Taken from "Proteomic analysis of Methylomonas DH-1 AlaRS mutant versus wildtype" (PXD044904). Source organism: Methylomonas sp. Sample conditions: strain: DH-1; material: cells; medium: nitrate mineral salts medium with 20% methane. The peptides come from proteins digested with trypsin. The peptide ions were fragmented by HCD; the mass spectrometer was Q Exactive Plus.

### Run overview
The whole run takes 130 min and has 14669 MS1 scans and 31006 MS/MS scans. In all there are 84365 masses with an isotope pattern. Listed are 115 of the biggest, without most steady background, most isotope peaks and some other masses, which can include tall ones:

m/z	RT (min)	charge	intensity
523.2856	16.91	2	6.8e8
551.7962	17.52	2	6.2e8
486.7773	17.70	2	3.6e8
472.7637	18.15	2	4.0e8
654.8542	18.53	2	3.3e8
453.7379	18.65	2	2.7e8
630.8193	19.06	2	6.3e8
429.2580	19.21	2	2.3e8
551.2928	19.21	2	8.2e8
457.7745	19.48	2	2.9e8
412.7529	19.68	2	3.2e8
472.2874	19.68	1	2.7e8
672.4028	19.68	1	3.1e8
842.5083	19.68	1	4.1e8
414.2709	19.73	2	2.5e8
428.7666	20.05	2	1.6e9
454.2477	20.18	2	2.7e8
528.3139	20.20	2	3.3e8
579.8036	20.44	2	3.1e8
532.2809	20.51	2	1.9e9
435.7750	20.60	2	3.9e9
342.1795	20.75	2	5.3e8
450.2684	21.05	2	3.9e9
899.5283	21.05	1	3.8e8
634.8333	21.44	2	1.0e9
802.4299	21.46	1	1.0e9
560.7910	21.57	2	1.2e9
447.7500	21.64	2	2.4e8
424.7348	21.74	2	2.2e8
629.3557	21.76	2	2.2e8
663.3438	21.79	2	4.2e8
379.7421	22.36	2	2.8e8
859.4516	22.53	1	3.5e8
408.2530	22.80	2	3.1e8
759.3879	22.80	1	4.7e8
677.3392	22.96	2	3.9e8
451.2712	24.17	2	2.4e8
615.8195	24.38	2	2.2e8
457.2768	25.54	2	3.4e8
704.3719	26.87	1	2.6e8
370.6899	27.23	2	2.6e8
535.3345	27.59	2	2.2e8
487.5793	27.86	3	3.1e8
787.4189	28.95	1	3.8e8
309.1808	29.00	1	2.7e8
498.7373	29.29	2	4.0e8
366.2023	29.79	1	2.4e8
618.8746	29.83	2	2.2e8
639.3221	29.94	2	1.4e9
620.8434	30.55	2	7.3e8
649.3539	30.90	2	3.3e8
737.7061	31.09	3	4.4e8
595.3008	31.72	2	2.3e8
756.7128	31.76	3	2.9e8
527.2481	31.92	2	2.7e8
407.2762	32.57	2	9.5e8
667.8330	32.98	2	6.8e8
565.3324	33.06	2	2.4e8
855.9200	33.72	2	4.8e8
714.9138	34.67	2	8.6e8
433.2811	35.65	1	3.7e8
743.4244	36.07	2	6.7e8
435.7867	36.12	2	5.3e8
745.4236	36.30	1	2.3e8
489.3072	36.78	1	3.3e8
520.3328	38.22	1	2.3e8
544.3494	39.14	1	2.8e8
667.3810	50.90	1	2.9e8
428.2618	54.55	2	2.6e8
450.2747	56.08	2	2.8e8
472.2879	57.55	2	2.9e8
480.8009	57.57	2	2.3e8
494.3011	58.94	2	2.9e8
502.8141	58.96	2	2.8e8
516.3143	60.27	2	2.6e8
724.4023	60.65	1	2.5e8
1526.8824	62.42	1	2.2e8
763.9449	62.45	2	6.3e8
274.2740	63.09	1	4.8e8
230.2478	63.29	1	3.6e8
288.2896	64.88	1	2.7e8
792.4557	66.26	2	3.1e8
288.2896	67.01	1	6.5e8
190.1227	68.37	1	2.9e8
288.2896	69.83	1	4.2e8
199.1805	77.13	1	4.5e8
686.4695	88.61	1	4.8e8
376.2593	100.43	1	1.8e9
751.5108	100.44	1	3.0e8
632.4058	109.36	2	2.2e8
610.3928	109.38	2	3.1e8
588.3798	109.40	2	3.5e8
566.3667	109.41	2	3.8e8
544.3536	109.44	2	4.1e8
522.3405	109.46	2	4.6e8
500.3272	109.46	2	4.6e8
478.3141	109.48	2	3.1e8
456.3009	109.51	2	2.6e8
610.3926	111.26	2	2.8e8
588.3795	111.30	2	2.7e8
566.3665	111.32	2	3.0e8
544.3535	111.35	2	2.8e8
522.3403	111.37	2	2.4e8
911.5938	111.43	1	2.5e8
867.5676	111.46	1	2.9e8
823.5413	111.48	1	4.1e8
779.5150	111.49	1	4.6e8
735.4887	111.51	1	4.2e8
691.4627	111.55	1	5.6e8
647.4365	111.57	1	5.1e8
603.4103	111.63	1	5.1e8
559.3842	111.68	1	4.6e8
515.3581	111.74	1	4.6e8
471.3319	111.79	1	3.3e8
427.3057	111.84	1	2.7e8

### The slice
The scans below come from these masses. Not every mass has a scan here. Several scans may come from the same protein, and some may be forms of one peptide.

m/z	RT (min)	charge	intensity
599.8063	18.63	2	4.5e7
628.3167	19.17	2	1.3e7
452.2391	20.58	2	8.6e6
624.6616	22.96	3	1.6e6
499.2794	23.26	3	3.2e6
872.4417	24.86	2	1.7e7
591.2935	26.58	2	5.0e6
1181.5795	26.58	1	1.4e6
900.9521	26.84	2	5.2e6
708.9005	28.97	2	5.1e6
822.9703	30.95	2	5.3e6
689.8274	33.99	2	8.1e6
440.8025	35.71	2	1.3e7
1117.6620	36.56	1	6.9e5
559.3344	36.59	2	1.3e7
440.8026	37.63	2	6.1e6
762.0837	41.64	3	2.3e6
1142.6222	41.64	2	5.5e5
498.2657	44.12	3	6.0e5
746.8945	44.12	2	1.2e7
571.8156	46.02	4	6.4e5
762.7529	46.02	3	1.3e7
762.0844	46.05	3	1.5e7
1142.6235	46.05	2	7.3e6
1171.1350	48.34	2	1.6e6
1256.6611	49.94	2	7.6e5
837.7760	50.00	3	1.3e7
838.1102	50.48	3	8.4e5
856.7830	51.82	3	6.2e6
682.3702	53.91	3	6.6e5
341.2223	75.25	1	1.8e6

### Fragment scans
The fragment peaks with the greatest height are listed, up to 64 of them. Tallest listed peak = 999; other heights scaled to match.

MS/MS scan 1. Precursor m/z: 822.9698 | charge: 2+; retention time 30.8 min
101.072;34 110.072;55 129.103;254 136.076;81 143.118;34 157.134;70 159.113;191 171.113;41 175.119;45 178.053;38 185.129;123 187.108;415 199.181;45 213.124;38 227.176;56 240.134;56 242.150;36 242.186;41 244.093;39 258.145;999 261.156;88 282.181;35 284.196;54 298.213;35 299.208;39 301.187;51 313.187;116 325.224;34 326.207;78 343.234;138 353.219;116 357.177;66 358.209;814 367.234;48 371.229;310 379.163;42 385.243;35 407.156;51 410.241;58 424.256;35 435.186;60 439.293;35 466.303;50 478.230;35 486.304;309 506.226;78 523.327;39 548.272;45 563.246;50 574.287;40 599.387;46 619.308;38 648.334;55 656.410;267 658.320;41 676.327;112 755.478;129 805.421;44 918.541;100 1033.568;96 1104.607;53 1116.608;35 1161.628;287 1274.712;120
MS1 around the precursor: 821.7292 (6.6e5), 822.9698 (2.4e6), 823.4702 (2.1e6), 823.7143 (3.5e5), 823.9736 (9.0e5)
Top hit: unidentified

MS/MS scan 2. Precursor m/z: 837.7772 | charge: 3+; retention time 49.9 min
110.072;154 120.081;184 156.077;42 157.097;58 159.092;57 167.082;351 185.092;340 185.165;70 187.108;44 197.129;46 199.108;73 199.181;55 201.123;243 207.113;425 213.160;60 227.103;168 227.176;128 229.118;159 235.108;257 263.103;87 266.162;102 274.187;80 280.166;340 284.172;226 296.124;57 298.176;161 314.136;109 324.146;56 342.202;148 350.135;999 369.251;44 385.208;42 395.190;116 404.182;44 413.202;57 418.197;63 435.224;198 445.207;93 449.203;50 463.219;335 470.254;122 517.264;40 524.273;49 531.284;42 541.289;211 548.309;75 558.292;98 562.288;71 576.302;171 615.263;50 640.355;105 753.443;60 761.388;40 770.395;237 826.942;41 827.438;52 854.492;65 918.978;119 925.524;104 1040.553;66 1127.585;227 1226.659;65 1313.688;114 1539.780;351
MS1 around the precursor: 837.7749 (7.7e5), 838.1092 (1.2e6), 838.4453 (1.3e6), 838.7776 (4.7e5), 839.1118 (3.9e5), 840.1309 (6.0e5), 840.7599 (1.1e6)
Top hit: SFDILVPSLPESVSDATLVAWHK
ID confidence: firm, 99%
Peak identities: 110.072 immonium H | 120.081 immonium F | 157.097 int PS-CO | 159.092 immonium W | 167.082 int PS-H2O | 185.092 int PS | 185.165 int LV-CO | 187.108 int SV | 197.129 int VP | 199.108 int PE-CO | 199.181 int IL-CO | 201.123 int SL | 207.113 a2 | 213.160 int LV | 227.103 int PE | 227.176 int IL | 229.118 int DI | 235.108 b2 | 263.103 int FD | 266.162 y2-H2O | 280.166 int PSL-H2O | 284.172 y2 | 296.124 int PES-H2O | 298.176 int PSL | 314.136 int PES | 324.146 int WH | 342.202 int DIL | 350.135 b3 | 413.202 int PESV | 435.224 a4 | 445.207 b4-H2O | 463.219 b4 | 470.254 y3 | 524.273 int PSLPE | 541.289 y4 | 548.309 a5 | 558.292 b5-H2O | 576.302 b5 | 615.263 int PESVSD | 640.355 y5 | 753.443 y6 | 761.388 y14-H2O^2+ | 770.395 y14^2+ | 826.942 y15^2+ | 827.438 y15^2+ isotope | 854.492 y7 | 918.978 y17^2+ | 925.524 y8 | 1040.553 y9 | 1127.585 y10 | 1226.659 y11 | 1313.688 y12 | 1539.780 y14

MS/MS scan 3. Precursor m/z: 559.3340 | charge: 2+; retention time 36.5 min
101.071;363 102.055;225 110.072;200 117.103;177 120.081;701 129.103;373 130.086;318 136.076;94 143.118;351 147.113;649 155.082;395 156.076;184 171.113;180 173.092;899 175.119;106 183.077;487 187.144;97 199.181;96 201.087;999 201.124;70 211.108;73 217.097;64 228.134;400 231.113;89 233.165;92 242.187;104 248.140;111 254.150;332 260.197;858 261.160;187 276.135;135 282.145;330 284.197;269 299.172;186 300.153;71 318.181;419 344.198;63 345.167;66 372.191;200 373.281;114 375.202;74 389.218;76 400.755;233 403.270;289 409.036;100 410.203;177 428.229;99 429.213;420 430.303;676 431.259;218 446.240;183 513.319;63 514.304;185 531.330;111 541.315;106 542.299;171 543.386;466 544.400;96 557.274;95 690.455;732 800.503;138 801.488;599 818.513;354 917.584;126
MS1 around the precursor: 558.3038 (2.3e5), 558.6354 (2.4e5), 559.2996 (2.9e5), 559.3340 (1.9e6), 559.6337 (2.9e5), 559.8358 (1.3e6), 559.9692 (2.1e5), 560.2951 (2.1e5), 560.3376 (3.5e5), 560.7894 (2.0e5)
Top hit: EAVQFLGIIK
ID confidence: firm, 99%
Peak identities: 101.071 immonium Q | 102.055 a1 | 120.081 immonium F | 129.103 y1-H2O | 130.086 y1-NH3 | 143.118 int AV-CO | 147.113 y1 | 171.113 int AV | 173.092 a2 | 183.077 b2-H2O | 201.087 b2 | 228.134 int VQ | 233.165 int FL-CO | 242.187 y2-H2O | 248.140 int QF-CO | 260.197 y2 | 261.160 int FL | 276.135 int QF | 282.145 b3-H2O | 284.197 int LGI | 299.172 int AVQ | 300.153 b3 | 318.181 int FLG | 373.281 y3 | 375.202 int VQF | 389.218 int QFL | 410.203 b4-H2O | 430.303 y4 | 446.240 int AVQF | 543.386 y5 | 557.274 b5-H2O | 690.455 y6 | 801.488 y7-NH3 | 818.513 y7 | 917.584 y8

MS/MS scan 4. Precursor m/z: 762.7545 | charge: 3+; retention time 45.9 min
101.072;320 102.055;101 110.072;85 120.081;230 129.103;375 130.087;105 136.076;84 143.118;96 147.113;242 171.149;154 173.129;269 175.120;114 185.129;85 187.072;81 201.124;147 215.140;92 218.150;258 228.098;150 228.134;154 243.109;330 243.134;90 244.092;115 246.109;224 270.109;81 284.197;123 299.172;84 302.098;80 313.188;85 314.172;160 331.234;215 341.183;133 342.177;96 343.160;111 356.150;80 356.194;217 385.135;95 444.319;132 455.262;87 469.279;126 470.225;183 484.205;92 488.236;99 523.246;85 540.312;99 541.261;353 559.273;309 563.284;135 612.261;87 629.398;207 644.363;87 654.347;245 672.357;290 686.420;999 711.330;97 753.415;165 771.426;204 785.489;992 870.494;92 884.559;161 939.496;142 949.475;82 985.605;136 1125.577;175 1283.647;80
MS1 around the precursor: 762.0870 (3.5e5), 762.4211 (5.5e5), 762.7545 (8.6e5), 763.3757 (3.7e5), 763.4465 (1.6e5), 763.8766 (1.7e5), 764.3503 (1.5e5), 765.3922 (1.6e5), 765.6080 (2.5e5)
Top hit: SGTLEAIVVQDGETVVGGQLLAK at M+2
ID confidence: firm, 99%
Peak identities: 101.072 immonium Q | 102.055 immonium E | 129.103 y1-H2O | 130.087 y1-NH3 | 147.113 y1 | 185.129 int AI | 187.072 int GE | 201.124 y2-NH3 | 215.140 int TL | 218.150 y2 | 228.098 b3-H2O | 228.134 int VQ | 243.109 int GGQ | 243.134 int LE | 244.092 int QD | 246.109 b3 | 284.197 int AIV | 299.172 int GQL | 302.098 int DGE | 313.188 int VVGG | 314.172 int LEA | 331.234 y3 | 341.183 b4-H2O | 342.177 int VGGQ | 343.160 int VQD | 356.194 int GGQL | 444.319 y4 | 470.225 b5-H2O | 488.236 b5 | 541.261 b6-H2O | 559.273 b6 | 629.398 y6 | 644.363 a7 | 654.347 b7-H2O | 672.357 b7 | 686.420 y7 | 753.415 b8-H2O | 771.426 b8 | 785.489 y8 | 870.494 b9 | 884.559 y9 | 985.605 y10

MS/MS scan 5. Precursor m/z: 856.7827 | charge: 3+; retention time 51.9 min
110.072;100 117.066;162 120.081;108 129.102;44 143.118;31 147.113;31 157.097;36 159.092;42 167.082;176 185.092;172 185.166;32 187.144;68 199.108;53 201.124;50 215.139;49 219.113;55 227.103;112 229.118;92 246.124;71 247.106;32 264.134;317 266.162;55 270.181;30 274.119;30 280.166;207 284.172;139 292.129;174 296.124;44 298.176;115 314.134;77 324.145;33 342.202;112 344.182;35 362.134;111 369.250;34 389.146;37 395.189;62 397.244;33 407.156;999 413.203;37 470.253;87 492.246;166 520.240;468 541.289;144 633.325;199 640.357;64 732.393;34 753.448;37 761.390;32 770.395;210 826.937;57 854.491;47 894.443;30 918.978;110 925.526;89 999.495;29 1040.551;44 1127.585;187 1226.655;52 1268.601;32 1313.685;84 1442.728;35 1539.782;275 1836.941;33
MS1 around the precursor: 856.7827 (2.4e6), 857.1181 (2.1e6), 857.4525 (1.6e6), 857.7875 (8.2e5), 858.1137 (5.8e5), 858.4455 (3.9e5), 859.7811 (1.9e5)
Compared with scan 2, this peptide measures about 57.02 Da heavier. Recurring here: scan 2's y9, y10, y11, y12, y14, y14^2+, y15^2+ and y17^2+. Shifted by that mass: scan 2's b2 to 292.129, b3 to 407.156, b4 to 520.240, b5 to 633.325.
Top hit: (cam)-SFDILVPSLPESVSDATLVAWHK
ID confidence: fair, 75%
Peak identities: 110.072 immonium H | 117.066 a1 | 120.081 immonium F | 129.102 y1-H2O | 147.113 y1 | 157.097 int PS-CO | 159.092 immonium W | 167.082 int PS-H2O | 185.092 int PS | 187.144 int TL-CO | 199.108 int PE-CO | 201.124 int SL | 215.139 int TL | 227.103 int PE | 229.118 int DI | 264.134 a2 | 266.162 y2-H2O | 274.119 b2-H2O | 280.166 int PSL-H2O | 284.172 y2 | 292.129 b2 | 296.124 int PES-H2O | 298.176 int PSL | 314.134 int PES | 324.145 int WH | 342.202 int DIL | 389.146 b3-H2O | 397.244 int LVPS | 407.156 b3 | 413.203 int PESV | 470.253 y3 | 492.246 a4 | 520.240 b4 | 541.289 y4 | 633.325 b5 | 640.357 y5 | 732.393 b6 | 753.448 y6 | 761.390 y14-H2O^2+ | 770.395 y14^2+ | 826.937 y15^2+ | 854.491 y7 | 918.978 y17^2+ | 925.526 y8 | 1040.551 y9 | 1127.585 y10 | 1226.655 y11 | 1313.685 y12 | 1442.728 y13 | 1539.782 y14 | 1836.941 y17

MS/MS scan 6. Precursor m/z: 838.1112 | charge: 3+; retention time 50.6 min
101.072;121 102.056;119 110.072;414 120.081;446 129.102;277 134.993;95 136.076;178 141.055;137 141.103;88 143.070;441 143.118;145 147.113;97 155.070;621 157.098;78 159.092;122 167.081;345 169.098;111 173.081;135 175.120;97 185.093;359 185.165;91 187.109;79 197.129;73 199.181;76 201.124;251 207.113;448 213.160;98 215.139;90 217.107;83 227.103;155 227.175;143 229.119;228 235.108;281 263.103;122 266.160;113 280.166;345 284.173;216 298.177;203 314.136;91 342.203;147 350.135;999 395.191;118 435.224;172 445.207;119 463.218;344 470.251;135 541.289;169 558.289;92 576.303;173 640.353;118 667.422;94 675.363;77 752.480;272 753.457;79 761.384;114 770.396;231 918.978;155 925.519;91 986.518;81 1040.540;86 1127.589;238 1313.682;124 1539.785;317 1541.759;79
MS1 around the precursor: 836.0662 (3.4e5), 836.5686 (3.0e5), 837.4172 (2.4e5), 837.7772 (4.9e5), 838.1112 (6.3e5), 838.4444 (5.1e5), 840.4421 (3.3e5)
Top hit: SFDILVPSLPESVSDATLVAWHK at M+1
ID confidence: firm, 99%
Peak identities: 102.056 immonium E | 110.072 immonium H | 120.081 immonium F | 129.102 y1-H2O | 147.113 y1 | 157.098 int PS-CO | 159.092 immonium W | 167.081 int PS-H2O | 169.098 int SV-H2O | 185.093 int PS | 185.165 int LV-CO | 187.109 int SV | 197.129 int VP | 199.181 int IL-CO | 201.124 int SL | 207.113 a2 | 213.160 int LV | 215.139 int TL | 227.103 int PE | 227.175 int IL | 229.119 int DI | 235.108 b2 | 263.103 int FD | 266.160 y2-H2O | 280.166 int PSL-H2O | 284.173 y2 | 298.177 int PSL | 314.136 int PES | 342.203 int DIL | 350.135 b3 | 435.224 a4 | 445.207 b4-H2O | 463.218 b4 | 470.251 y3 | 541.289 y4 | 558.289 b5-H2O | 576.303 b5 | 640.353 y5 | 675.363 b6 | 761.384 y14-H2O^2+ | 770.396 y14^2+ | 918.978 y17^2+ | 925.519 y8 | 1040.540 y9 | 1127.589 y10 | 1313.682 y12 | 1539.785 y14

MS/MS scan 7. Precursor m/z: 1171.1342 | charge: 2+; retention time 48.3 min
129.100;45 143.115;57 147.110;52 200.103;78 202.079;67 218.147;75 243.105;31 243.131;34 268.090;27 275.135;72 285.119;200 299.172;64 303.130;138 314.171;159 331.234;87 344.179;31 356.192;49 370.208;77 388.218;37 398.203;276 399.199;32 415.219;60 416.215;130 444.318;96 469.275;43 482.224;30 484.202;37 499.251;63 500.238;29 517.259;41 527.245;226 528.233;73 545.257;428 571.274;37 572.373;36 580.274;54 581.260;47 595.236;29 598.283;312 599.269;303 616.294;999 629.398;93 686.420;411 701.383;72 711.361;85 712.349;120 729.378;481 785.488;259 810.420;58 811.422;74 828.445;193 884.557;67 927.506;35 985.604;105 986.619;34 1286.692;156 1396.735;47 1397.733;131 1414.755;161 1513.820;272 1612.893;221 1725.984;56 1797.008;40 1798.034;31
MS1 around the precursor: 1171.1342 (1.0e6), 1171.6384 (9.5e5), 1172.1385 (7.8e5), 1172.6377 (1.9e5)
Top hit: (cam)-SGTLEAIVVQDGETVVGGQLLAK
ID confidence: tentative, 50%
Peak identities: 275.135 a3 | 285.119 b3-H2O | 299.172 int GQL | 303.130 b3 | 314.171 int LEA | 331.234 y3 | 344.179 int TLE | 356.192 int GGQL | 388.218 a4 | 398.203 b4-H2O | 415.219 int TLEA | 416.215 b4 | 444.318 y4 | 517.259 a5 | 527.245 b5-H2O | 545.257 b5 | 572.373 y5 | 598.283 b6-H2O | 616.294 b6 | 629.398 y6 | 686.420 y7 | 701.383 a7 | 711.361 b7-H2O | 729.378 b7 | 785.488 y8 | 828.445 b8 | 884.557 y9 | 927.506 b9 | 985.604 y10 | 1286.692 y13 | 1396.735 y14-H2O | 1397.733 y14-NH3 | 1414.755 y14 | 1513.820 y15 | 1612.893 y16 | 1725.984 y17 | 1797.008 y18

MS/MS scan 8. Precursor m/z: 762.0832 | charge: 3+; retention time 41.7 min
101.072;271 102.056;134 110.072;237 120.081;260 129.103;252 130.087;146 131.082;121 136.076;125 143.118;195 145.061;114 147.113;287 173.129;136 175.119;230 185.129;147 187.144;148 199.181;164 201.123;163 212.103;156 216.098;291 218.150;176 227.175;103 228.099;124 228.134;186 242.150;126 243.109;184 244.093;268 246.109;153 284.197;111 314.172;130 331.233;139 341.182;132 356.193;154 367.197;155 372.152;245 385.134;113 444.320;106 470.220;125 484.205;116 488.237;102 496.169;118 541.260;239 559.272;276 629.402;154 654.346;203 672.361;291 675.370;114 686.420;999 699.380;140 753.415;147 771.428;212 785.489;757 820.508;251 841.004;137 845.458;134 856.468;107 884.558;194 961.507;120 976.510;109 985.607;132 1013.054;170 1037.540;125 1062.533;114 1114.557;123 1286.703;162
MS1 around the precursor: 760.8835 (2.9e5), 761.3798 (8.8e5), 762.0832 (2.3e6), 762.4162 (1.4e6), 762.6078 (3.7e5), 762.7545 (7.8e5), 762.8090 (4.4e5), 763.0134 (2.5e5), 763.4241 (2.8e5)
Top hit: SGTLEAIVVQDGETVVGGQLLAK
ID confidence: firm, 99%
Peak identities: 101.072 immonium Q | 102.056 immonium E | 129.103 y1-H2O | 130.087 y1-NH3 | 145.061 b2 | 147.113 y1 | 185.129 int AI | 199.181 int LL-CO | 201.123 y2-NH3 | 216.098 int QD-CO | 218.150 y2 | 227.175 int LL | 228.099 b3-H2O | 228.134 int VQ | 242.150 int QL | 243.109 int GGQ | 244.093 int QD | 246.109 b3 | 284.197 int AIV | 314.172 int LEA | 331.233 y3 | 341.182 b4-H2O | 356.193 int GGQL | 444.320 y4 | 470.220 b5-H2O | 488.237 b5 | 541.260 b6-H2O | 559.272 b6 | 629.402 y6 | 654.346 b7-H2O | 672.361 b7 | 686.420 y7 | 753.415 b8-H2O | 771.428 b8 | 785.489 y8 | 884.558 y9 | 985.607 y10 | 1286.703 y13

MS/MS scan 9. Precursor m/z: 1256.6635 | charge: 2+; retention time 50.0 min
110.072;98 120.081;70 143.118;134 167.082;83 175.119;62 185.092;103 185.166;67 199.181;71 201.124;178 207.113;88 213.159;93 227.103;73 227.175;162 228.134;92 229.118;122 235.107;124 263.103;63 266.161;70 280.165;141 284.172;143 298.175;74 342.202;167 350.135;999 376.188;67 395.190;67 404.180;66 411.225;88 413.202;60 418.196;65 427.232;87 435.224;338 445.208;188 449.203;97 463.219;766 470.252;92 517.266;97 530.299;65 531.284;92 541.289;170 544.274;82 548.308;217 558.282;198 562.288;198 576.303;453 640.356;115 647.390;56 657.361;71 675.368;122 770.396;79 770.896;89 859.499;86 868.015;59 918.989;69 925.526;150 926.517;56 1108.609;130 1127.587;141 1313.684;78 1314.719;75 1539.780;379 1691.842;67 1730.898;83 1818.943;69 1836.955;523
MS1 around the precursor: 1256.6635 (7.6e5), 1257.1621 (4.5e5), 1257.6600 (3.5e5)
Top hit: SFDILVPSLPESVSDATLVAWHK at M+1
ID confidence: firm, 99%
Peak identities: 110.072 immonium H | 120.081 immonium F | 167.082 int PS-H2O | 185.092 int PS | 185.166 int LV-CO | 199.181 int IL-CO | 201.124 int SL | 207.113 a2 | 213.159 int LV | 227.103 int PE | 227.175 int IL | 229.118 int DI | 235.107 b2 | 263.103 int FD | 266.161 y2-H2O | 280.165 int PSL-H2O | 284.172 y2 | 298.175 int PSL | 342.202 int DIL | 350.135 b3 | 376.188 int FDI | 413.202 int PESV | 435.224 a4 | 445.208 b4-H2O | 463.219 b4 | 470.252 y3 | 541.289 y4 | 548.308 a5 | 576.303 b5 | 640.356 y5 | 657.361 b6-H2O | 675.368 b6 | 770.396 y14^2+ | 770.896 y14^2+ isotope | 925.526 y8 | 1127.587 y10 | 1313.684 y12 | 1539.780 y14 | 1818.943 y17-H2O | 1836.955 y17

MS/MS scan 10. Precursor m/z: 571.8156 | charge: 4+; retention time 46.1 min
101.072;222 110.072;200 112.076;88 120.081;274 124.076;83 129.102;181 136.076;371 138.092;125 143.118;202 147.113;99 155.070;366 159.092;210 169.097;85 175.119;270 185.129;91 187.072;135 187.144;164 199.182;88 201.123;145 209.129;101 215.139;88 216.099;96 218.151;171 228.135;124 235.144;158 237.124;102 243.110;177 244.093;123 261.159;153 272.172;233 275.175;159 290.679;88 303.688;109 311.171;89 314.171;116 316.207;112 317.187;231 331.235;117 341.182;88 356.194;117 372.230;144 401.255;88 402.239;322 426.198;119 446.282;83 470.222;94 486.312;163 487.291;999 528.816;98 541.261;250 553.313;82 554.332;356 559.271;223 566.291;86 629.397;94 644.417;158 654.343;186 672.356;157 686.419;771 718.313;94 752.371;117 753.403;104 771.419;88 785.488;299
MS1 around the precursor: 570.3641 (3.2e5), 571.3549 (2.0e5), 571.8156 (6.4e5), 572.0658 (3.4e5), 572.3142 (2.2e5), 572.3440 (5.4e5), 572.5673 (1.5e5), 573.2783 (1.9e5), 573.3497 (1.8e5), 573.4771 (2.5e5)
Same neutral mass as scan 8, at another charge, but 4 min later. Shared peaks include scan 8's b7, b8, y1, y2, y3, y6, y7 and y8.
Top hit: SGTLEAIVVQDGETVVGGQLLAK
ID confidence: good, 90%
Peak identities: 101.072 immonium Q | 129.102 y1-H2O | 147.113 y1 | 201.123 y2-NH3 | 218.151 y2 | 243.110 int GGQ | 314.171 int LEA | 331.235 y3 | 341.182 b4-H2O | 356.194 int GGQL | 470.222 b5-H2O | 541.261 b6-H2O | 559.271 b6 | 629.397 y6 | 654.343 b7-H2O | 672.356 b7 | 686.419 y7 | 771.419 b8 | 785.488 y8

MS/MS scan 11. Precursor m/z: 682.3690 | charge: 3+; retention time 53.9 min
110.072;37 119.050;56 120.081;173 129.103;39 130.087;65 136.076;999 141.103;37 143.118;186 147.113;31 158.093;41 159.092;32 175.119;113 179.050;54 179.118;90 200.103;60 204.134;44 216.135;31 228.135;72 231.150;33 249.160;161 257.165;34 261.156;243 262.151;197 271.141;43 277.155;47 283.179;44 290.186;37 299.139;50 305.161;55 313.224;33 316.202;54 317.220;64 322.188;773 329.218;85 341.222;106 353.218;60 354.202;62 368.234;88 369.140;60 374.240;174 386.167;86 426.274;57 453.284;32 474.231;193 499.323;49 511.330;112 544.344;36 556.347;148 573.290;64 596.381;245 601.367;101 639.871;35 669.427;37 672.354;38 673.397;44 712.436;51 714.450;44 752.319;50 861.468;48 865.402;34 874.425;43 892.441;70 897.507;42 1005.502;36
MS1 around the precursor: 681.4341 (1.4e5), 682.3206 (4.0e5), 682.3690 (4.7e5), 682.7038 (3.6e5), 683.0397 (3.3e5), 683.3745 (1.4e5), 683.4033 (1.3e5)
Top hit: unknown

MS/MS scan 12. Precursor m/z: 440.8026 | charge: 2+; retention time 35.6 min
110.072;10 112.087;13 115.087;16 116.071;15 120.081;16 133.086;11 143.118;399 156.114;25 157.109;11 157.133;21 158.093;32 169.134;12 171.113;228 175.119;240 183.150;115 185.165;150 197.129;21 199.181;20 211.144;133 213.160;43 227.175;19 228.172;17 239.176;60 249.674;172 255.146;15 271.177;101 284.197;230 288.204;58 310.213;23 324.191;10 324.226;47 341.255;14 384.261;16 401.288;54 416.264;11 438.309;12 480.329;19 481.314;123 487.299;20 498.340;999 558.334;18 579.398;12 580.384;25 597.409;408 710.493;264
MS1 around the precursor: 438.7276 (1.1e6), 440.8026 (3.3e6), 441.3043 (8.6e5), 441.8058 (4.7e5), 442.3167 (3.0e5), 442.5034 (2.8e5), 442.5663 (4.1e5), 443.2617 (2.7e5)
Top hit: GLIVPILR
ID confidence: firm, 99%
Peak identities: 112.087 immonium R-NH3 | 143.118 a2 | 157.109 y1-H2O | 158.093 y1-NH3 | 169.134 int VP-CO | 171.113 b2 | 175.119 y1 | 183.150 int PI-CO | 185.165 int IV-CO | 197.129 int VP | 199.181 int LI-CO | 211.144 int PI | 213.160 int IV | 227.175 int LI | 249.674 y4^2+ | 271.177 y2-NH3 | 284.197 b3 | 288.204 y2 | 310.213 int IVP | 324.226 int PIL | 384.261 y3-NH3 | 401.288 y3 | 480.329 y4-H2O | 481.314 y4-NH3 | 498.340 y4 | 580.384 y5-NH3 | 597.409 y5 | 710.493 y6

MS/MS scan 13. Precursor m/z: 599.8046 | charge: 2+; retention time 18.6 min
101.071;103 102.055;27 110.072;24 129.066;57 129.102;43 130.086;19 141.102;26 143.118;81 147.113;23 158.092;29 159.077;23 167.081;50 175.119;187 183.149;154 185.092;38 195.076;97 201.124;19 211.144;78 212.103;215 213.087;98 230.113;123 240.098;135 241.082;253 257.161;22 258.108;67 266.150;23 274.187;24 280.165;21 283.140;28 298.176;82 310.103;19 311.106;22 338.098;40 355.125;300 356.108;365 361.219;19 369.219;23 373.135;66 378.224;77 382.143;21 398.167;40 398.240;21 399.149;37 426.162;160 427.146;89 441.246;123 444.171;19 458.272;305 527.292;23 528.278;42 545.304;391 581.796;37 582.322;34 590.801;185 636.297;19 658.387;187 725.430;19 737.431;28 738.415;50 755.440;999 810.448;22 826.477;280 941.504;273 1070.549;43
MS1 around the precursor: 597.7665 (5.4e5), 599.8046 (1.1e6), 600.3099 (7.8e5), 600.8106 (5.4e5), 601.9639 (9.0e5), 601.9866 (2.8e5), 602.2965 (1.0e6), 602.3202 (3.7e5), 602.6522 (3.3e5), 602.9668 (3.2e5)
Top hit: QEDAPLSPSVR
ID confidence: firm, 99%
Peak identities: 101.071 a1 | 102.055 immonium E | 158.092 y1-NH3 | 167.081 int SP-H2O | 175.119 y1 | 183.149 int PL-CO | 185.092 int SP | 201.124 int LS | 211.144 int PL | 230.113 a2 | 240.098 b2-H2O | 241.082 b2-NH3 | 257.161 y2-NH3 | 258.108 b2 | 274.187 y2 | 280.165 int PLS-H2O | 298.176 int PLS | 355.125 b3-H2O | 356.108 b3-NH3 | 361.219 y3 | 369.219 y7-H2O^2+ | 373.135 b3 | 378.224 y7^2+ | 426.162 b4-H2O | 427.146 b4-NH3 | 441.246 y4-NH3 | 444.171 b4 | 458.272 y4 | 527.292 y5-H2O | 528.278 y5-NH3 | 545.304 y5 | 590.801 precursor-H2O^2+ | 636.297 b6-H2O | 658.387 y6 | 737.431 y7-H2O | 738.415 y7-NH3 | 755.440 y7 | 826.477 y8 | 941.504 y9 | 1070.549 y10

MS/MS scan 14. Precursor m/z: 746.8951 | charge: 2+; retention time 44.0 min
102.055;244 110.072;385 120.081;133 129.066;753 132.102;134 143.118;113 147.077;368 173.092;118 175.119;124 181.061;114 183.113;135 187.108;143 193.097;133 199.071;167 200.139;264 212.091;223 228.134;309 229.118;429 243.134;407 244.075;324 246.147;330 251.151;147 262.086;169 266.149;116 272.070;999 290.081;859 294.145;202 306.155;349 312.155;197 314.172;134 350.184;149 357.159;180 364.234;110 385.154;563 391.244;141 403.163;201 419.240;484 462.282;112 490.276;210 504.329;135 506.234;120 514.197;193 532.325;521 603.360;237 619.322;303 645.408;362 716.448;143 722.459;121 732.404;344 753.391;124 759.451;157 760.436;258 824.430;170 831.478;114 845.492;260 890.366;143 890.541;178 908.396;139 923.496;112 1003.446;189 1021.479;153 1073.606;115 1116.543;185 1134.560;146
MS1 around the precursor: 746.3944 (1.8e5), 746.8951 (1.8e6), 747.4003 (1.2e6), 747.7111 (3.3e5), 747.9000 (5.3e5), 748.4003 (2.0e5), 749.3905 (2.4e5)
Top hit: EC(cam)LEAPAHLLLNI
ID confidence: firm, 99%
Peak identities: 102.055 a1 | 110.072 immonium H | 132.102 y1 | 228.134 y2-H2O | 229.118 y2-NH3 | 246.147 y2 | 262.086 a2 | 272.070 b2-H2O | 290.081 b2 | 306.155 int PAH | 314.172 int LEA | 364.234 int HLL | 385.154 b3-H2O | 403.163 b3 | 419.240 int PAHL | 514.197 b4-H2O | 532.325 int PAHLL | 645.408 int PAHLLL | 722.459 y6 | 890.541 y8 | 908.396 b8 | 1021.479 b9 | 1073.606 y10-NH3 | 1116.543 b10-H2O | 1134.560 b10

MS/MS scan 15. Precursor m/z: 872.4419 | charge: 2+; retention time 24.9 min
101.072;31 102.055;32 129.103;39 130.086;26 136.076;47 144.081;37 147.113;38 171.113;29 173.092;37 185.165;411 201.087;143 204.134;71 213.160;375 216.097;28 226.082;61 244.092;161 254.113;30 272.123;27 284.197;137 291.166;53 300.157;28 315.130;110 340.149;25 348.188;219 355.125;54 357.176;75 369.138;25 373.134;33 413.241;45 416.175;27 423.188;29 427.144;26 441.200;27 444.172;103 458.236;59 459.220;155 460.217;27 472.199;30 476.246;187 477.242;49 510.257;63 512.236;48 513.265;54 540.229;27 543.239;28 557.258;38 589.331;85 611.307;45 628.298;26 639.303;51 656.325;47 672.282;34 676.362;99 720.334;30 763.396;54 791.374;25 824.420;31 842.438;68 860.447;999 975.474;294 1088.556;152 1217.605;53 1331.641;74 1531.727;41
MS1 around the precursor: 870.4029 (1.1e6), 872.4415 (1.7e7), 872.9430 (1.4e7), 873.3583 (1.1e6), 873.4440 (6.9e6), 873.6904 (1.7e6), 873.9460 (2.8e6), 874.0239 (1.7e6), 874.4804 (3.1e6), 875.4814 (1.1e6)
Top hit: LVAENELDPSSIQGSGK
ID confidence: firm, 99%
Peak identities: 101.072 immonium Q | 102.055 immonium E | 129.103 y1-H2O | 130.086 y1-NH3 | 147.113 y1 | 171.113 int VA | 173.092 int AE-CO | 185.165 a2 | 201.087 int AE | 204.134 y2 | 213.160 b2 | 216.097 int EN-CO | 226.082 int EN-H2O | 244.092 int EN | 254.113 int PSS-H2O | 272.123 int PSS | 284.197 b3 | 291.166 y3 | 300.157 int VAE | 315.130 int AEN | 348.188 y4 | 355.125 int ENE-H2O | 357.176 int NEL | 373.134 int ENE | 413.241 b4 | 444.172 int AENE | 458.236 y5-H2O | 459.220 y5-NH3 | 476.246 y5 | 510.257 b5-NH3 | 513.265 int PSSIQ | 589.331 y6 | 639.303 b6-NH3 | 656.325 b6 | 676.362 y7 | 763.396 y8 | 842.438 y9-H2O | 860.447 y9 | 975.474 y10 | 1088.556 y11 | 1217.605 y12 | 1331.641 y13 | 1531.727 y15

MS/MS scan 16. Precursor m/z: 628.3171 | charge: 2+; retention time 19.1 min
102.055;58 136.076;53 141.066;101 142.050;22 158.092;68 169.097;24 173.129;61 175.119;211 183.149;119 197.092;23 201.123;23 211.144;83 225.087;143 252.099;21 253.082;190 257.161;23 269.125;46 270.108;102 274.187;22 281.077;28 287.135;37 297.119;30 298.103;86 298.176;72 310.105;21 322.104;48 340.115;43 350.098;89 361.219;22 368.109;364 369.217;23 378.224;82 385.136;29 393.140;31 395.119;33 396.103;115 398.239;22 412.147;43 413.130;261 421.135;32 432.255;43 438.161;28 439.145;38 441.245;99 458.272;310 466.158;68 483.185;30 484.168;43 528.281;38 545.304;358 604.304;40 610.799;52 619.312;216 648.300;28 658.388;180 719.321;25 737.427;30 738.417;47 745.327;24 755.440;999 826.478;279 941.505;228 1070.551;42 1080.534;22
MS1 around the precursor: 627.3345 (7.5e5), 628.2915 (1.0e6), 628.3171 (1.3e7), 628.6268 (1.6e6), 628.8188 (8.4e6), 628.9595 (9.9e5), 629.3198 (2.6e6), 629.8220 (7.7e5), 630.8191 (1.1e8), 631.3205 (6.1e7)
Compared with scan 13, this peptide measures about 57.02 Da heavier. Shared peaks include that scan's y4, y5, y6, y7, y7^2+, y8, y9 and y10.
Top hit: (cam)-QEDAPLSPSVR
ID confidence: tentative, 55%
Alternative assignments: QE(cam)DAPLSPSVR, speculative, 20%
Peak identities, assuming the first: 102.055 immonium E | 158.092 a1 | 169.097 int AP | 173.129 int LS-CO | 175.119 y1 | 183.149 int PL-CO | 201.123 int LS | 211.144 int PL | 257.161 y2-NH3 | 274.187 y2 | 287.135 a2 | 297.119 b2-H2O | 298.103 b2-NH3 | 298.176 int PLS | 361.219 y3 | 369.217 y7-H2O^2+ | 378.224 y7^2+ | 412.147 b3-H2O | 413.130 b3-NH3 | 441.245 y4-NH3 | 458.272 y4 | 483.185 b4-H2O | 484.168 b4-NH3 | 528.281 y5-NH3 | 545.304 y5 | 619.312 precursor-H2O^2+ | 658.388 y6 | 737.427 y7-H2O | 738.417 y7-NH3 | 755.440 y7 | 826.478 y8 | 941.505 y9 | 1070.551 y10

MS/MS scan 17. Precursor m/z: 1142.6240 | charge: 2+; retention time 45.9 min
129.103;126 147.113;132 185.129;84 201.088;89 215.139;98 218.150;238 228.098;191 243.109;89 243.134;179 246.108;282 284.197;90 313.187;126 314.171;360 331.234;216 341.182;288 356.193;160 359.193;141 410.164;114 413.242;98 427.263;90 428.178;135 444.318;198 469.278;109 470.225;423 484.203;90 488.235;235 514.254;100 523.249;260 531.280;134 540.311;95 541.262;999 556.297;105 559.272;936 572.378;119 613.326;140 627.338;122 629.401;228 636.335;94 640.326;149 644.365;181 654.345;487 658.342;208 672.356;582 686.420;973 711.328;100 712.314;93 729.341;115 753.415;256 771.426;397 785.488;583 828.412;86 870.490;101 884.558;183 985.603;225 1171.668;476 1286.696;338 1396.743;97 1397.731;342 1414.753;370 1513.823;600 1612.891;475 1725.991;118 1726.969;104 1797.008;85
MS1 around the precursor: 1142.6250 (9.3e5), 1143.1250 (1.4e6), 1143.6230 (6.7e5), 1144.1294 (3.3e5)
The same neutral mass as scan 10, in a different charge state and at about the same time. Shared peaks include that scan's b7, b8, y1, y2, y3, y6, y7 and y8.
Top hit: SGTLEAIVVQDGETVVGGQLLAK
ID confidence: firm, 99%
Peak identities: 129.103 y1-H2O | 147.113 y1 | 185.129 int AI | 201.088 int EA | 215.139 int TL | 218.150 y2 | 228.098 b3-H2O | 243.109 int GGQ | 243.134 int LE | 246.108 b3 | 284.197 int AIV | 313.187 int VVGG | 314.171 int LEA | 331.234 y3 | 341.182 b4-H2O | 356.193 int GGQL | 359.193 b4 | 413.242 int EAIV | 444.318 y4 | 470.225 b5-H2O | 488.235 b5 | 531.280 a6 | 541.262 b6-H2O | 559.272 b6 | 572.378 y5 | 629.401 y6 | 644.365 a7 | 654.345 b7-H2O | 672.356 b7 | 686.420 y7 | 753.415 b8-H2O | 771.426 b8 | 785.488 y8 | 870.490 b9 | 884.558 y9 | 985.603 y10 | 1171.668 y12 | 1286.696 y13 | 1396.743 y14-H2O | 1397.731 y14-NH3 | 1414.753 y14 | 1513.823 y15 | 1612.891 y16 | 1797.008 y18

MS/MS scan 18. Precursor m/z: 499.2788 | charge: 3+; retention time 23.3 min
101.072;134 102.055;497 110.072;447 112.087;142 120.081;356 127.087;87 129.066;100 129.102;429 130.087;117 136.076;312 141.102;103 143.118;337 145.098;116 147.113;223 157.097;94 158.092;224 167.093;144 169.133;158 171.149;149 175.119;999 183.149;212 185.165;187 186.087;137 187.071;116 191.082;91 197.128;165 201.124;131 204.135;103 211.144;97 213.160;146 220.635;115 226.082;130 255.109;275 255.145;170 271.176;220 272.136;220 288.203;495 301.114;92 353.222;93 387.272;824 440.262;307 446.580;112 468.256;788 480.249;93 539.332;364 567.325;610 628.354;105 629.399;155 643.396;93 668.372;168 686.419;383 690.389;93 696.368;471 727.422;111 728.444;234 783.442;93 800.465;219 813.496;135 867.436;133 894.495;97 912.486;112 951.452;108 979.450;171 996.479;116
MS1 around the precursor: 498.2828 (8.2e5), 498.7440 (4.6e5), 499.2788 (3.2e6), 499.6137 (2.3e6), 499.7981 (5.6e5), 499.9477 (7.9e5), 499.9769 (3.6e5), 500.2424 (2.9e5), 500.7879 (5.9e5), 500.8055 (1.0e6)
Top hit: DRPVVENGEIVIR
ID confidence: firm, 99%
Peak identities: 102.055 immonium E | 112.087 immonium R-NH3 | 158.092 y1-NH3 | 169.133 int PV-CO | 175.119 y1 | 185.165 int IV-CO | 187.071 int GE | 197.128 int PV | 213.160 int IV | 255.109 b2-NH3 | 271.176 y2-NH3 | 272.136 b2 | 288.203 y2 | 301.114 int ENG | 387.272 y3 | 440.262 a4 | 468.256 b4 | 539.332 a5 | 567.325 b5 | 629.399 y5 | 668.372 a6 | 686.419 y6 | 696.368 b6 | 783.442 y7-NH3 | 800.465 y7 | 867.436 b8 | 912.486 y8-NH3 | 979.450 b9-NH3 | 996.479 b9

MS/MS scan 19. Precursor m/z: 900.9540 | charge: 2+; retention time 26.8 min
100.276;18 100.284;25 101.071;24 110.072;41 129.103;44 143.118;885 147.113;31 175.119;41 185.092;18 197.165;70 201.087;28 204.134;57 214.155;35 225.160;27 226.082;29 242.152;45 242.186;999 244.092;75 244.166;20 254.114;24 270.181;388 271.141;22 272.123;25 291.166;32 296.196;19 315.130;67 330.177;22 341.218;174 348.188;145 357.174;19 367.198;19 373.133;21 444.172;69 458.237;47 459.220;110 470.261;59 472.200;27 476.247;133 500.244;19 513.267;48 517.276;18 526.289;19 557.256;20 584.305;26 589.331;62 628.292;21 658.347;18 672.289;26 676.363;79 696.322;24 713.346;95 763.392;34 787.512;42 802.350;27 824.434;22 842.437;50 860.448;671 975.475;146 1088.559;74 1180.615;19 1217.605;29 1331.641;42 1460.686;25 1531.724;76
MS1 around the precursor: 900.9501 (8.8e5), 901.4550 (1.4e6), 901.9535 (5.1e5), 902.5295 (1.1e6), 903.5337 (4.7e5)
Compared with scan 15, this peptide measures about 57.02 Da heavier. Recurring here: that scan's y7, y8, y9, y10, y11, y12, y13 and y15. Moved by the same mass: scan 15's b2 to 270.181, b3 to 341.218, b4 to 470.261, b6 to 713.346.
Top hit: (cam)-LVAENELDPSSIQGSGK
ID confidence: fair, 70%
Peak identities: 101.071 immonium Q | 129.103 y1-H2O | 143.118 a1 | 147.113 y1 | 185.092 int PS | 201.087 int AE | 204.134 y2 | 214.155 int IQ-CO | 226.082 int EN-H2O | 242.152 int IQ | 242.186 a2 | 244.092 int EN | 254.114 int PSS-H2O | 270.181 b2 | 272.123 int PSS | 291.166 y3 | 315.130 int AEN | 330.177 y4-H2O | 341.218 b3 | 348.188 y4 | 373.133 int ENE | 444.172 int AENE | 458.237 y5-H2O | 459.220 y5-NH3 | 470.261 b4 | 476.247 y5 | 513.267 int PSSIQ | 584.305 b5 | 589.331 y6 | 658.347 y7-H2O | 676.363 y7 | 696.322 b6-NH3 | 713.346 b6 | 763.392 y8 | 842.437 y9-H2O | 860.448 y9 | 975.475 y10 | 1088.559 y11 | 1217.605 y12 | 1331.641 y13 | 1460.686 y14 | 1531.724 y15

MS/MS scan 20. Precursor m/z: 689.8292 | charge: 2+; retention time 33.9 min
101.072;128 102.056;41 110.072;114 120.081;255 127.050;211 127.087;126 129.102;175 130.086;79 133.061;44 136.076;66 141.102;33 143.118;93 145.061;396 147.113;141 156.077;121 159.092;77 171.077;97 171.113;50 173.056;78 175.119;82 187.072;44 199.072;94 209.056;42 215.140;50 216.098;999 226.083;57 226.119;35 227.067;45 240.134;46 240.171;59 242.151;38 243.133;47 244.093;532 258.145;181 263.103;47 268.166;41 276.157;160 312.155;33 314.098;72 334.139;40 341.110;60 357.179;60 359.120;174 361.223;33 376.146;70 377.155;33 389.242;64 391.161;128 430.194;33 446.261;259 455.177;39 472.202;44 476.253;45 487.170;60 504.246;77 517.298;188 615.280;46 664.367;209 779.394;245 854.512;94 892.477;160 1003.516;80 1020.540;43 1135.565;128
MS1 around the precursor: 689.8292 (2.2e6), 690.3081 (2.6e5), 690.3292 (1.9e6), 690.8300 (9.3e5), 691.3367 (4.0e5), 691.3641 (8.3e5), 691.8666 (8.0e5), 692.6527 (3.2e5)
Top hit: (cam)-DADQLDFAGIEK
ID confidence: fair, 75%
Alternative assignments: D(cam)ADQLDFAGIEK, speculative, 10%
Peak identities, assuming the first: 101.072 immonium Q | 102.056 immonium E | 120.081 immonium F | 129.102 y1-H2O | 130.086 y1-NH3 | 143.118 int GI-CO | 145.061 a1 | 147.113 y1 | 171.113 int GI | 173.056 b1 | 187.072 int AD | 215.140 int IE-CO | 216.098 a2 | 226.083 b2-H2O | 242.151 int QL | 243.133 int IE | 244.093 b2 | 258.145 y2-H2O | 263.103 int DF | 276.157 y2 | 334.139 int DFA | 341.110 b3-H2O | 357.179 int DQL | 359.120 b3 | 389.242 y3 | 391.161 int DFAG | 446.261 y4 | 472.202 int DQLD | 504.246 int QLDF | 517.298 y5 | 664.367 y6 | 779.394 y7 | 892.477 y8 | 1003.516 y9-NH3 | 1020.540 y9 | 1135.565 y10

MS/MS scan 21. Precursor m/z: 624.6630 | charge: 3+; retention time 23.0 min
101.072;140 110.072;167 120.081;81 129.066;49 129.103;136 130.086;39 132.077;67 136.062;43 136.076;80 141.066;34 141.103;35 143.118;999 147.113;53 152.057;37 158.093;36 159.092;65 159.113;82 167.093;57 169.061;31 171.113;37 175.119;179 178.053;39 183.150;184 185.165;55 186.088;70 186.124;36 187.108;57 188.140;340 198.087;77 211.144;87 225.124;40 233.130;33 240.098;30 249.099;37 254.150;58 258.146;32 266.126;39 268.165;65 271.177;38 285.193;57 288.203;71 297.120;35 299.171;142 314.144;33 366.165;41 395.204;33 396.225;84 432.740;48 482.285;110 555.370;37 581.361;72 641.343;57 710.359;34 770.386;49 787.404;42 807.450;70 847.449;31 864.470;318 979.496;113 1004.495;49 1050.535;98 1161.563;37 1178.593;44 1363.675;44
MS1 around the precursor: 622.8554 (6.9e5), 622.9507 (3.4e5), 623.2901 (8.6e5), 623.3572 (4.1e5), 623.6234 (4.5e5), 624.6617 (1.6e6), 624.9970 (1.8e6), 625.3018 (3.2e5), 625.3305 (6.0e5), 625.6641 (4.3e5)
Top hit: no peptide assigned

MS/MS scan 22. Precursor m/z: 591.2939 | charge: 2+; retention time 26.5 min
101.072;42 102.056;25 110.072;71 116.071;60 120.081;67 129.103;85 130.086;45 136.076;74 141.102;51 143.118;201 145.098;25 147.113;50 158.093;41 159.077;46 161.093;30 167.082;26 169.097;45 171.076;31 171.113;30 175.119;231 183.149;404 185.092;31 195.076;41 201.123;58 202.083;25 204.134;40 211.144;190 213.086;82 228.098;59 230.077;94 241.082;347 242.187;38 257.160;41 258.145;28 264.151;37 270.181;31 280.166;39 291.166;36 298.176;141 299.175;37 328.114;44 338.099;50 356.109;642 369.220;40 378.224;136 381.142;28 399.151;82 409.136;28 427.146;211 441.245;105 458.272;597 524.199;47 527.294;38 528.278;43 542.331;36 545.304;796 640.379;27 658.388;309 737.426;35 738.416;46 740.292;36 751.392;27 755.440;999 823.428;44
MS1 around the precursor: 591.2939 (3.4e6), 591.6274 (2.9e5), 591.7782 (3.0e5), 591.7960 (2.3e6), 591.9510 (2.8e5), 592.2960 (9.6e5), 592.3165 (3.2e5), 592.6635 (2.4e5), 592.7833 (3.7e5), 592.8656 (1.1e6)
Compared with scan 13, the neutral mass is about 17.02 Da lighter. Recurring here: that scan's y1, y4, y5, y6, y7 and y7^2+. Moved by the same mass: that scan's b2 to 241.082, b3 to 356.109, b4 to 427.146.
Top hit: (pyro)-QEDAPLSPSVR
ID confidence: firm, 99%
Peak identities: 101.072 immonium Q | 102.056 immonium E | 141.102 int AP-CO | 158.093 y1-NH3 | 167.082 int SP-H2O | 169.097 int AP | 175.119 y1 | 183.149 int PL-CO | 185.092 int SP | 201.123 int LS | 211.144 int PL | 213.086 a2 | 241.082 b2 | 257.160 y2-NH3 | 264.151 y5-H2O^2+ | 280.166 int PLS-H2O | 298.176 int PLS | 328.114 a3 | 338.099 b3-H2O | 356.109 b3 | 369.220 y7-H2O^2+ | 378.224 y7^2+ | 399.151 a4 | 409.136 b4-H2O | 427.146 b4 | 441.245 y4-NH3 | 458.272 y4 | 524.199 b5 | 527.294 y5-H2O | 528.278 y5-NH3 | 545.304 y5 | 640.379 y6-H2O | 658.388 y6 | 737.426 y7-H2O | 738.416 y7-NH3 | 755.440 y7

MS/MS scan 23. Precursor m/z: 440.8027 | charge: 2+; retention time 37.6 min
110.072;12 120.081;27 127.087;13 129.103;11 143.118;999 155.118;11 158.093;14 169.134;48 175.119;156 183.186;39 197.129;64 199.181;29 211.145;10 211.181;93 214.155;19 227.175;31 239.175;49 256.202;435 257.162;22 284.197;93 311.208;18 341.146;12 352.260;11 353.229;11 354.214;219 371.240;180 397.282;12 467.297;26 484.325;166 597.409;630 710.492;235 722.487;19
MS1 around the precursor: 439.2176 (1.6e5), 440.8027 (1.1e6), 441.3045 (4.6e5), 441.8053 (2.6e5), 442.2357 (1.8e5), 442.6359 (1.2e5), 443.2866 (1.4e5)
Same precursor as scan 12, but 2 min later. Recurring here: scan 12's b3, y1, y5 and y6.
Top hit: GLIVPILR
ID confidence: fair, 80%
Peak identities: 143.118 a2 | 158.093 y1-NH3 | 169.134 int VP-CO | 175.119 y1 | 197.129 int VP | 199.181 int LI-CO | 211.145 int PI | 227.175 int LI | 256.202 a3 | 284.197 b3 | 597.409 y5 | 710.492 y6

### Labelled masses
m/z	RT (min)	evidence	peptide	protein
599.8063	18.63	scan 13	QEDAPLSPSVR	Dihydrolipoyllysine-residue succinyltransferase component of 2-oxoglutarate dehydrogenase complex (A0A177N2S3)
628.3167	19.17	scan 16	(cam)-QEDAPLSPSVR (uncertain)	Dihydrolipoyllysine-residue succinyltransferase component of 2-oxoglutarate dehydrogenase complex (A0A177N2S3), if the peptide is right
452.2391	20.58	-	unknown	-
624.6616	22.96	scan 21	unknown	-
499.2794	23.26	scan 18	DRPVVENGEIVIR	Dihydrolipoyllysine-residue succinyltransferase component of 2-oxoglutarate dehydrogenase complex (A0A177N2S3)
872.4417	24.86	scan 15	LVAENELDPSSIQGSGK	Dihydrolipoyllysine-residue succinyltransferase component of 2-oxoglutarate dehydrogenase complex (A0A177N2S3)
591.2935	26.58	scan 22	(pyro)-QEDAPLSPSVR	Dihydrolipoyllysine-residue succinyltransferase component of 2-oxoglutarate dehydrogenase complex (A0A177N2S3)
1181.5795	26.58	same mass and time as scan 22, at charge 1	(pyro)-QEDAPLSPSVR	Dihydrolipoyllysine-residue succinyltransferase component of 2-oxoglutarate dehydrogenase complex (A0A177N2S3)
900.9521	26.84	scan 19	(cam)-LVAENELDPSSIQGSGK (uncertain)	Dihydrolipoyllysine-residue succinyltransferase component of 2-oxoglutarate dehydrogenase complex (A0A177N2S3), if the peptide is right
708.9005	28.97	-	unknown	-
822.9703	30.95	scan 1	unknown	-
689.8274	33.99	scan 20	(cam)-DADQLDFAGIEK (site uncertain)	Dihydrolipoyllysine-residue succinyltransferase component of 2-oxoglutarate dehydrogenase complex (A0A177N2S3)
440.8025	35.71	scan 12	GLIVPILR	Dihydrolipoyllysine-residue succinyltransferase component of 2-oxoglutarate dehydrogenase complex (A0A177N2S3)
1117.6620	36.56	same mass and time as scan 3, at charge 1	EAVQFLGIIK	Dihydrolipoyllysine-residue succinyltransferase component of 2-oxoglutarate dehydrogenase complex (A0A177N2S3)
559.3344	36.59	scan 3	EAVQFLGIIK	Dihydrolipoyllysine-residue succinyltransferase component of 2-oxoglutarate dehydrogenase complex (A0A177N2S3)
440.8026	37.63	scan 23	GLIVPILR (uncertain)	Dihydrolipoyllysine-residue succinyltransferase component of 2-oxoglutarate dehydrogenase complex (A0A177N2S3), if the peptide is right
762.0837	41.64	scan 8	SGTLEAIVVQDGETVVGGQLLAK	Dihydrolipoyllysine-residue succinyltransferase component of 2-oxoglutarate dehydrogenase complex (A0A177N2S3)
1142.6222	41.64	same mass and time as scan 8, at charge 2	SGTLEAIVVQDGETVVGGQLLAK	Dihydrolipoyllysine-residue succinyltransferase component of 2-oxoglutarate dehydrogenase complex (A0A177N2S3)
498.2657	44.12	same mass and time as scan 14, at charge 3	EC(cam)LEAPAHLLLNI	Dihydrolipoyllysine-residue succinyltransferase component of 2-oxoglutarate dehydrogenase complex (A0A177N2S3)
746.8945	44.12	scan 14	EC(cam)LEAPAHLLLNI	Dihydrolipoyllysine-residue succinyltransferase component of 2-oxoglutarate dehydrogenase complex (A0A177N2S3)
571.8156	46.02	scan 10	SGTLEAIVVQDGETVVGGQLLAK	Dihydrolipoyllysine-residue succinyltransferase component of 2-oxoglutarate dehydrogenase complex (A0A177N2S3)
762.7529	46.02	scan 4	SGTLEAIVVQDGETVVGGQLLAK at M+2	Dihydrolipoyllysine-residue succinyltransferase component of 2-oxoglutarate dehydrogenase complex (A0A177N2S3)
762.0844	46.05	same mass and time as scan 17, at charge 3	SGTLEAIVVQDGETVVGGQLLAK	Dihydrolipoyllysine-residue succinyltransferase component of 2-oxoglutarate dehydrogenase complex (A0A177N2S3)
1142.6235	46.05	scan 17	SGTLEAIVVQDGETVVGGQLLAK	Dihydrolipoyllysine-residue succinyltransferase component of 2-oxoglutarate dehydrogenase complex (A0A177N2S3)
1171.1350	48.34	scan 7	(cam)-SGTLEAIVVQDGETVVGGQLLAK (only a guess)	Dihydrolipoyllysine-residue succinyltransferase component of 2-oxoglutarate dehydrogenase complex (A0A177N2S3), if the peptide is right
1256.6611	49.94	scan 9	SFDILVPSLPESVSDATLVAWHK at M+1	Dihydrolipoyllysine-residue succinyltransferase component of 2-oxoglutarate dehydrogenase complex (A0A177N2S3)
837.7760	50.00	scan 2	SFDILVPSLPESVSDATLVAWHK	Dihydrolipoyllysine-residue succinyltransferase component of 2-oxoglutarate dehydrogenase complex (A0A177N2S3)
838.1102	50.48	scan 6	SFDILVPSLPESVSDATLVAWHK at M+1	Dihydrolipoyllysine-residue succinyltransferase component of 2-oxoglutarate dehydrogenase complex (A0A177N2S3)
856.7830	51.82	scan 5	(cam)-SFDILVPSLPESVSDATLVAWHK (uncertain)	Dihydrolipoyllysine-residue succinyltransferase component of 2-oxoglutarate dehydrogenase complex (A0A177N2S3), if the peptide is right
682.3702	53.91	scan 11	unknown	-
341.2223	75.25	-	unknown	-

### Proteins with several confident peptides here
- Scans 2, 3, 4, 6, 8, 9, 10, 12, 13, 14, 15, 17, 18, 20 and 22: 9 peptides of Dihydrolipoyllysine-residue succinyltransferase component of 2-oxoglutarate dehydrogenase complex (A1507_01940, A0A177N2S3, Methylomonas koyamae). These scans cover residues 2-24, 53-75, 90-100, 102-118, 269-288, 344-356 and 374-396 of its 396 residues. Scans 5, 7, 16, 19 and 23 may belong here too.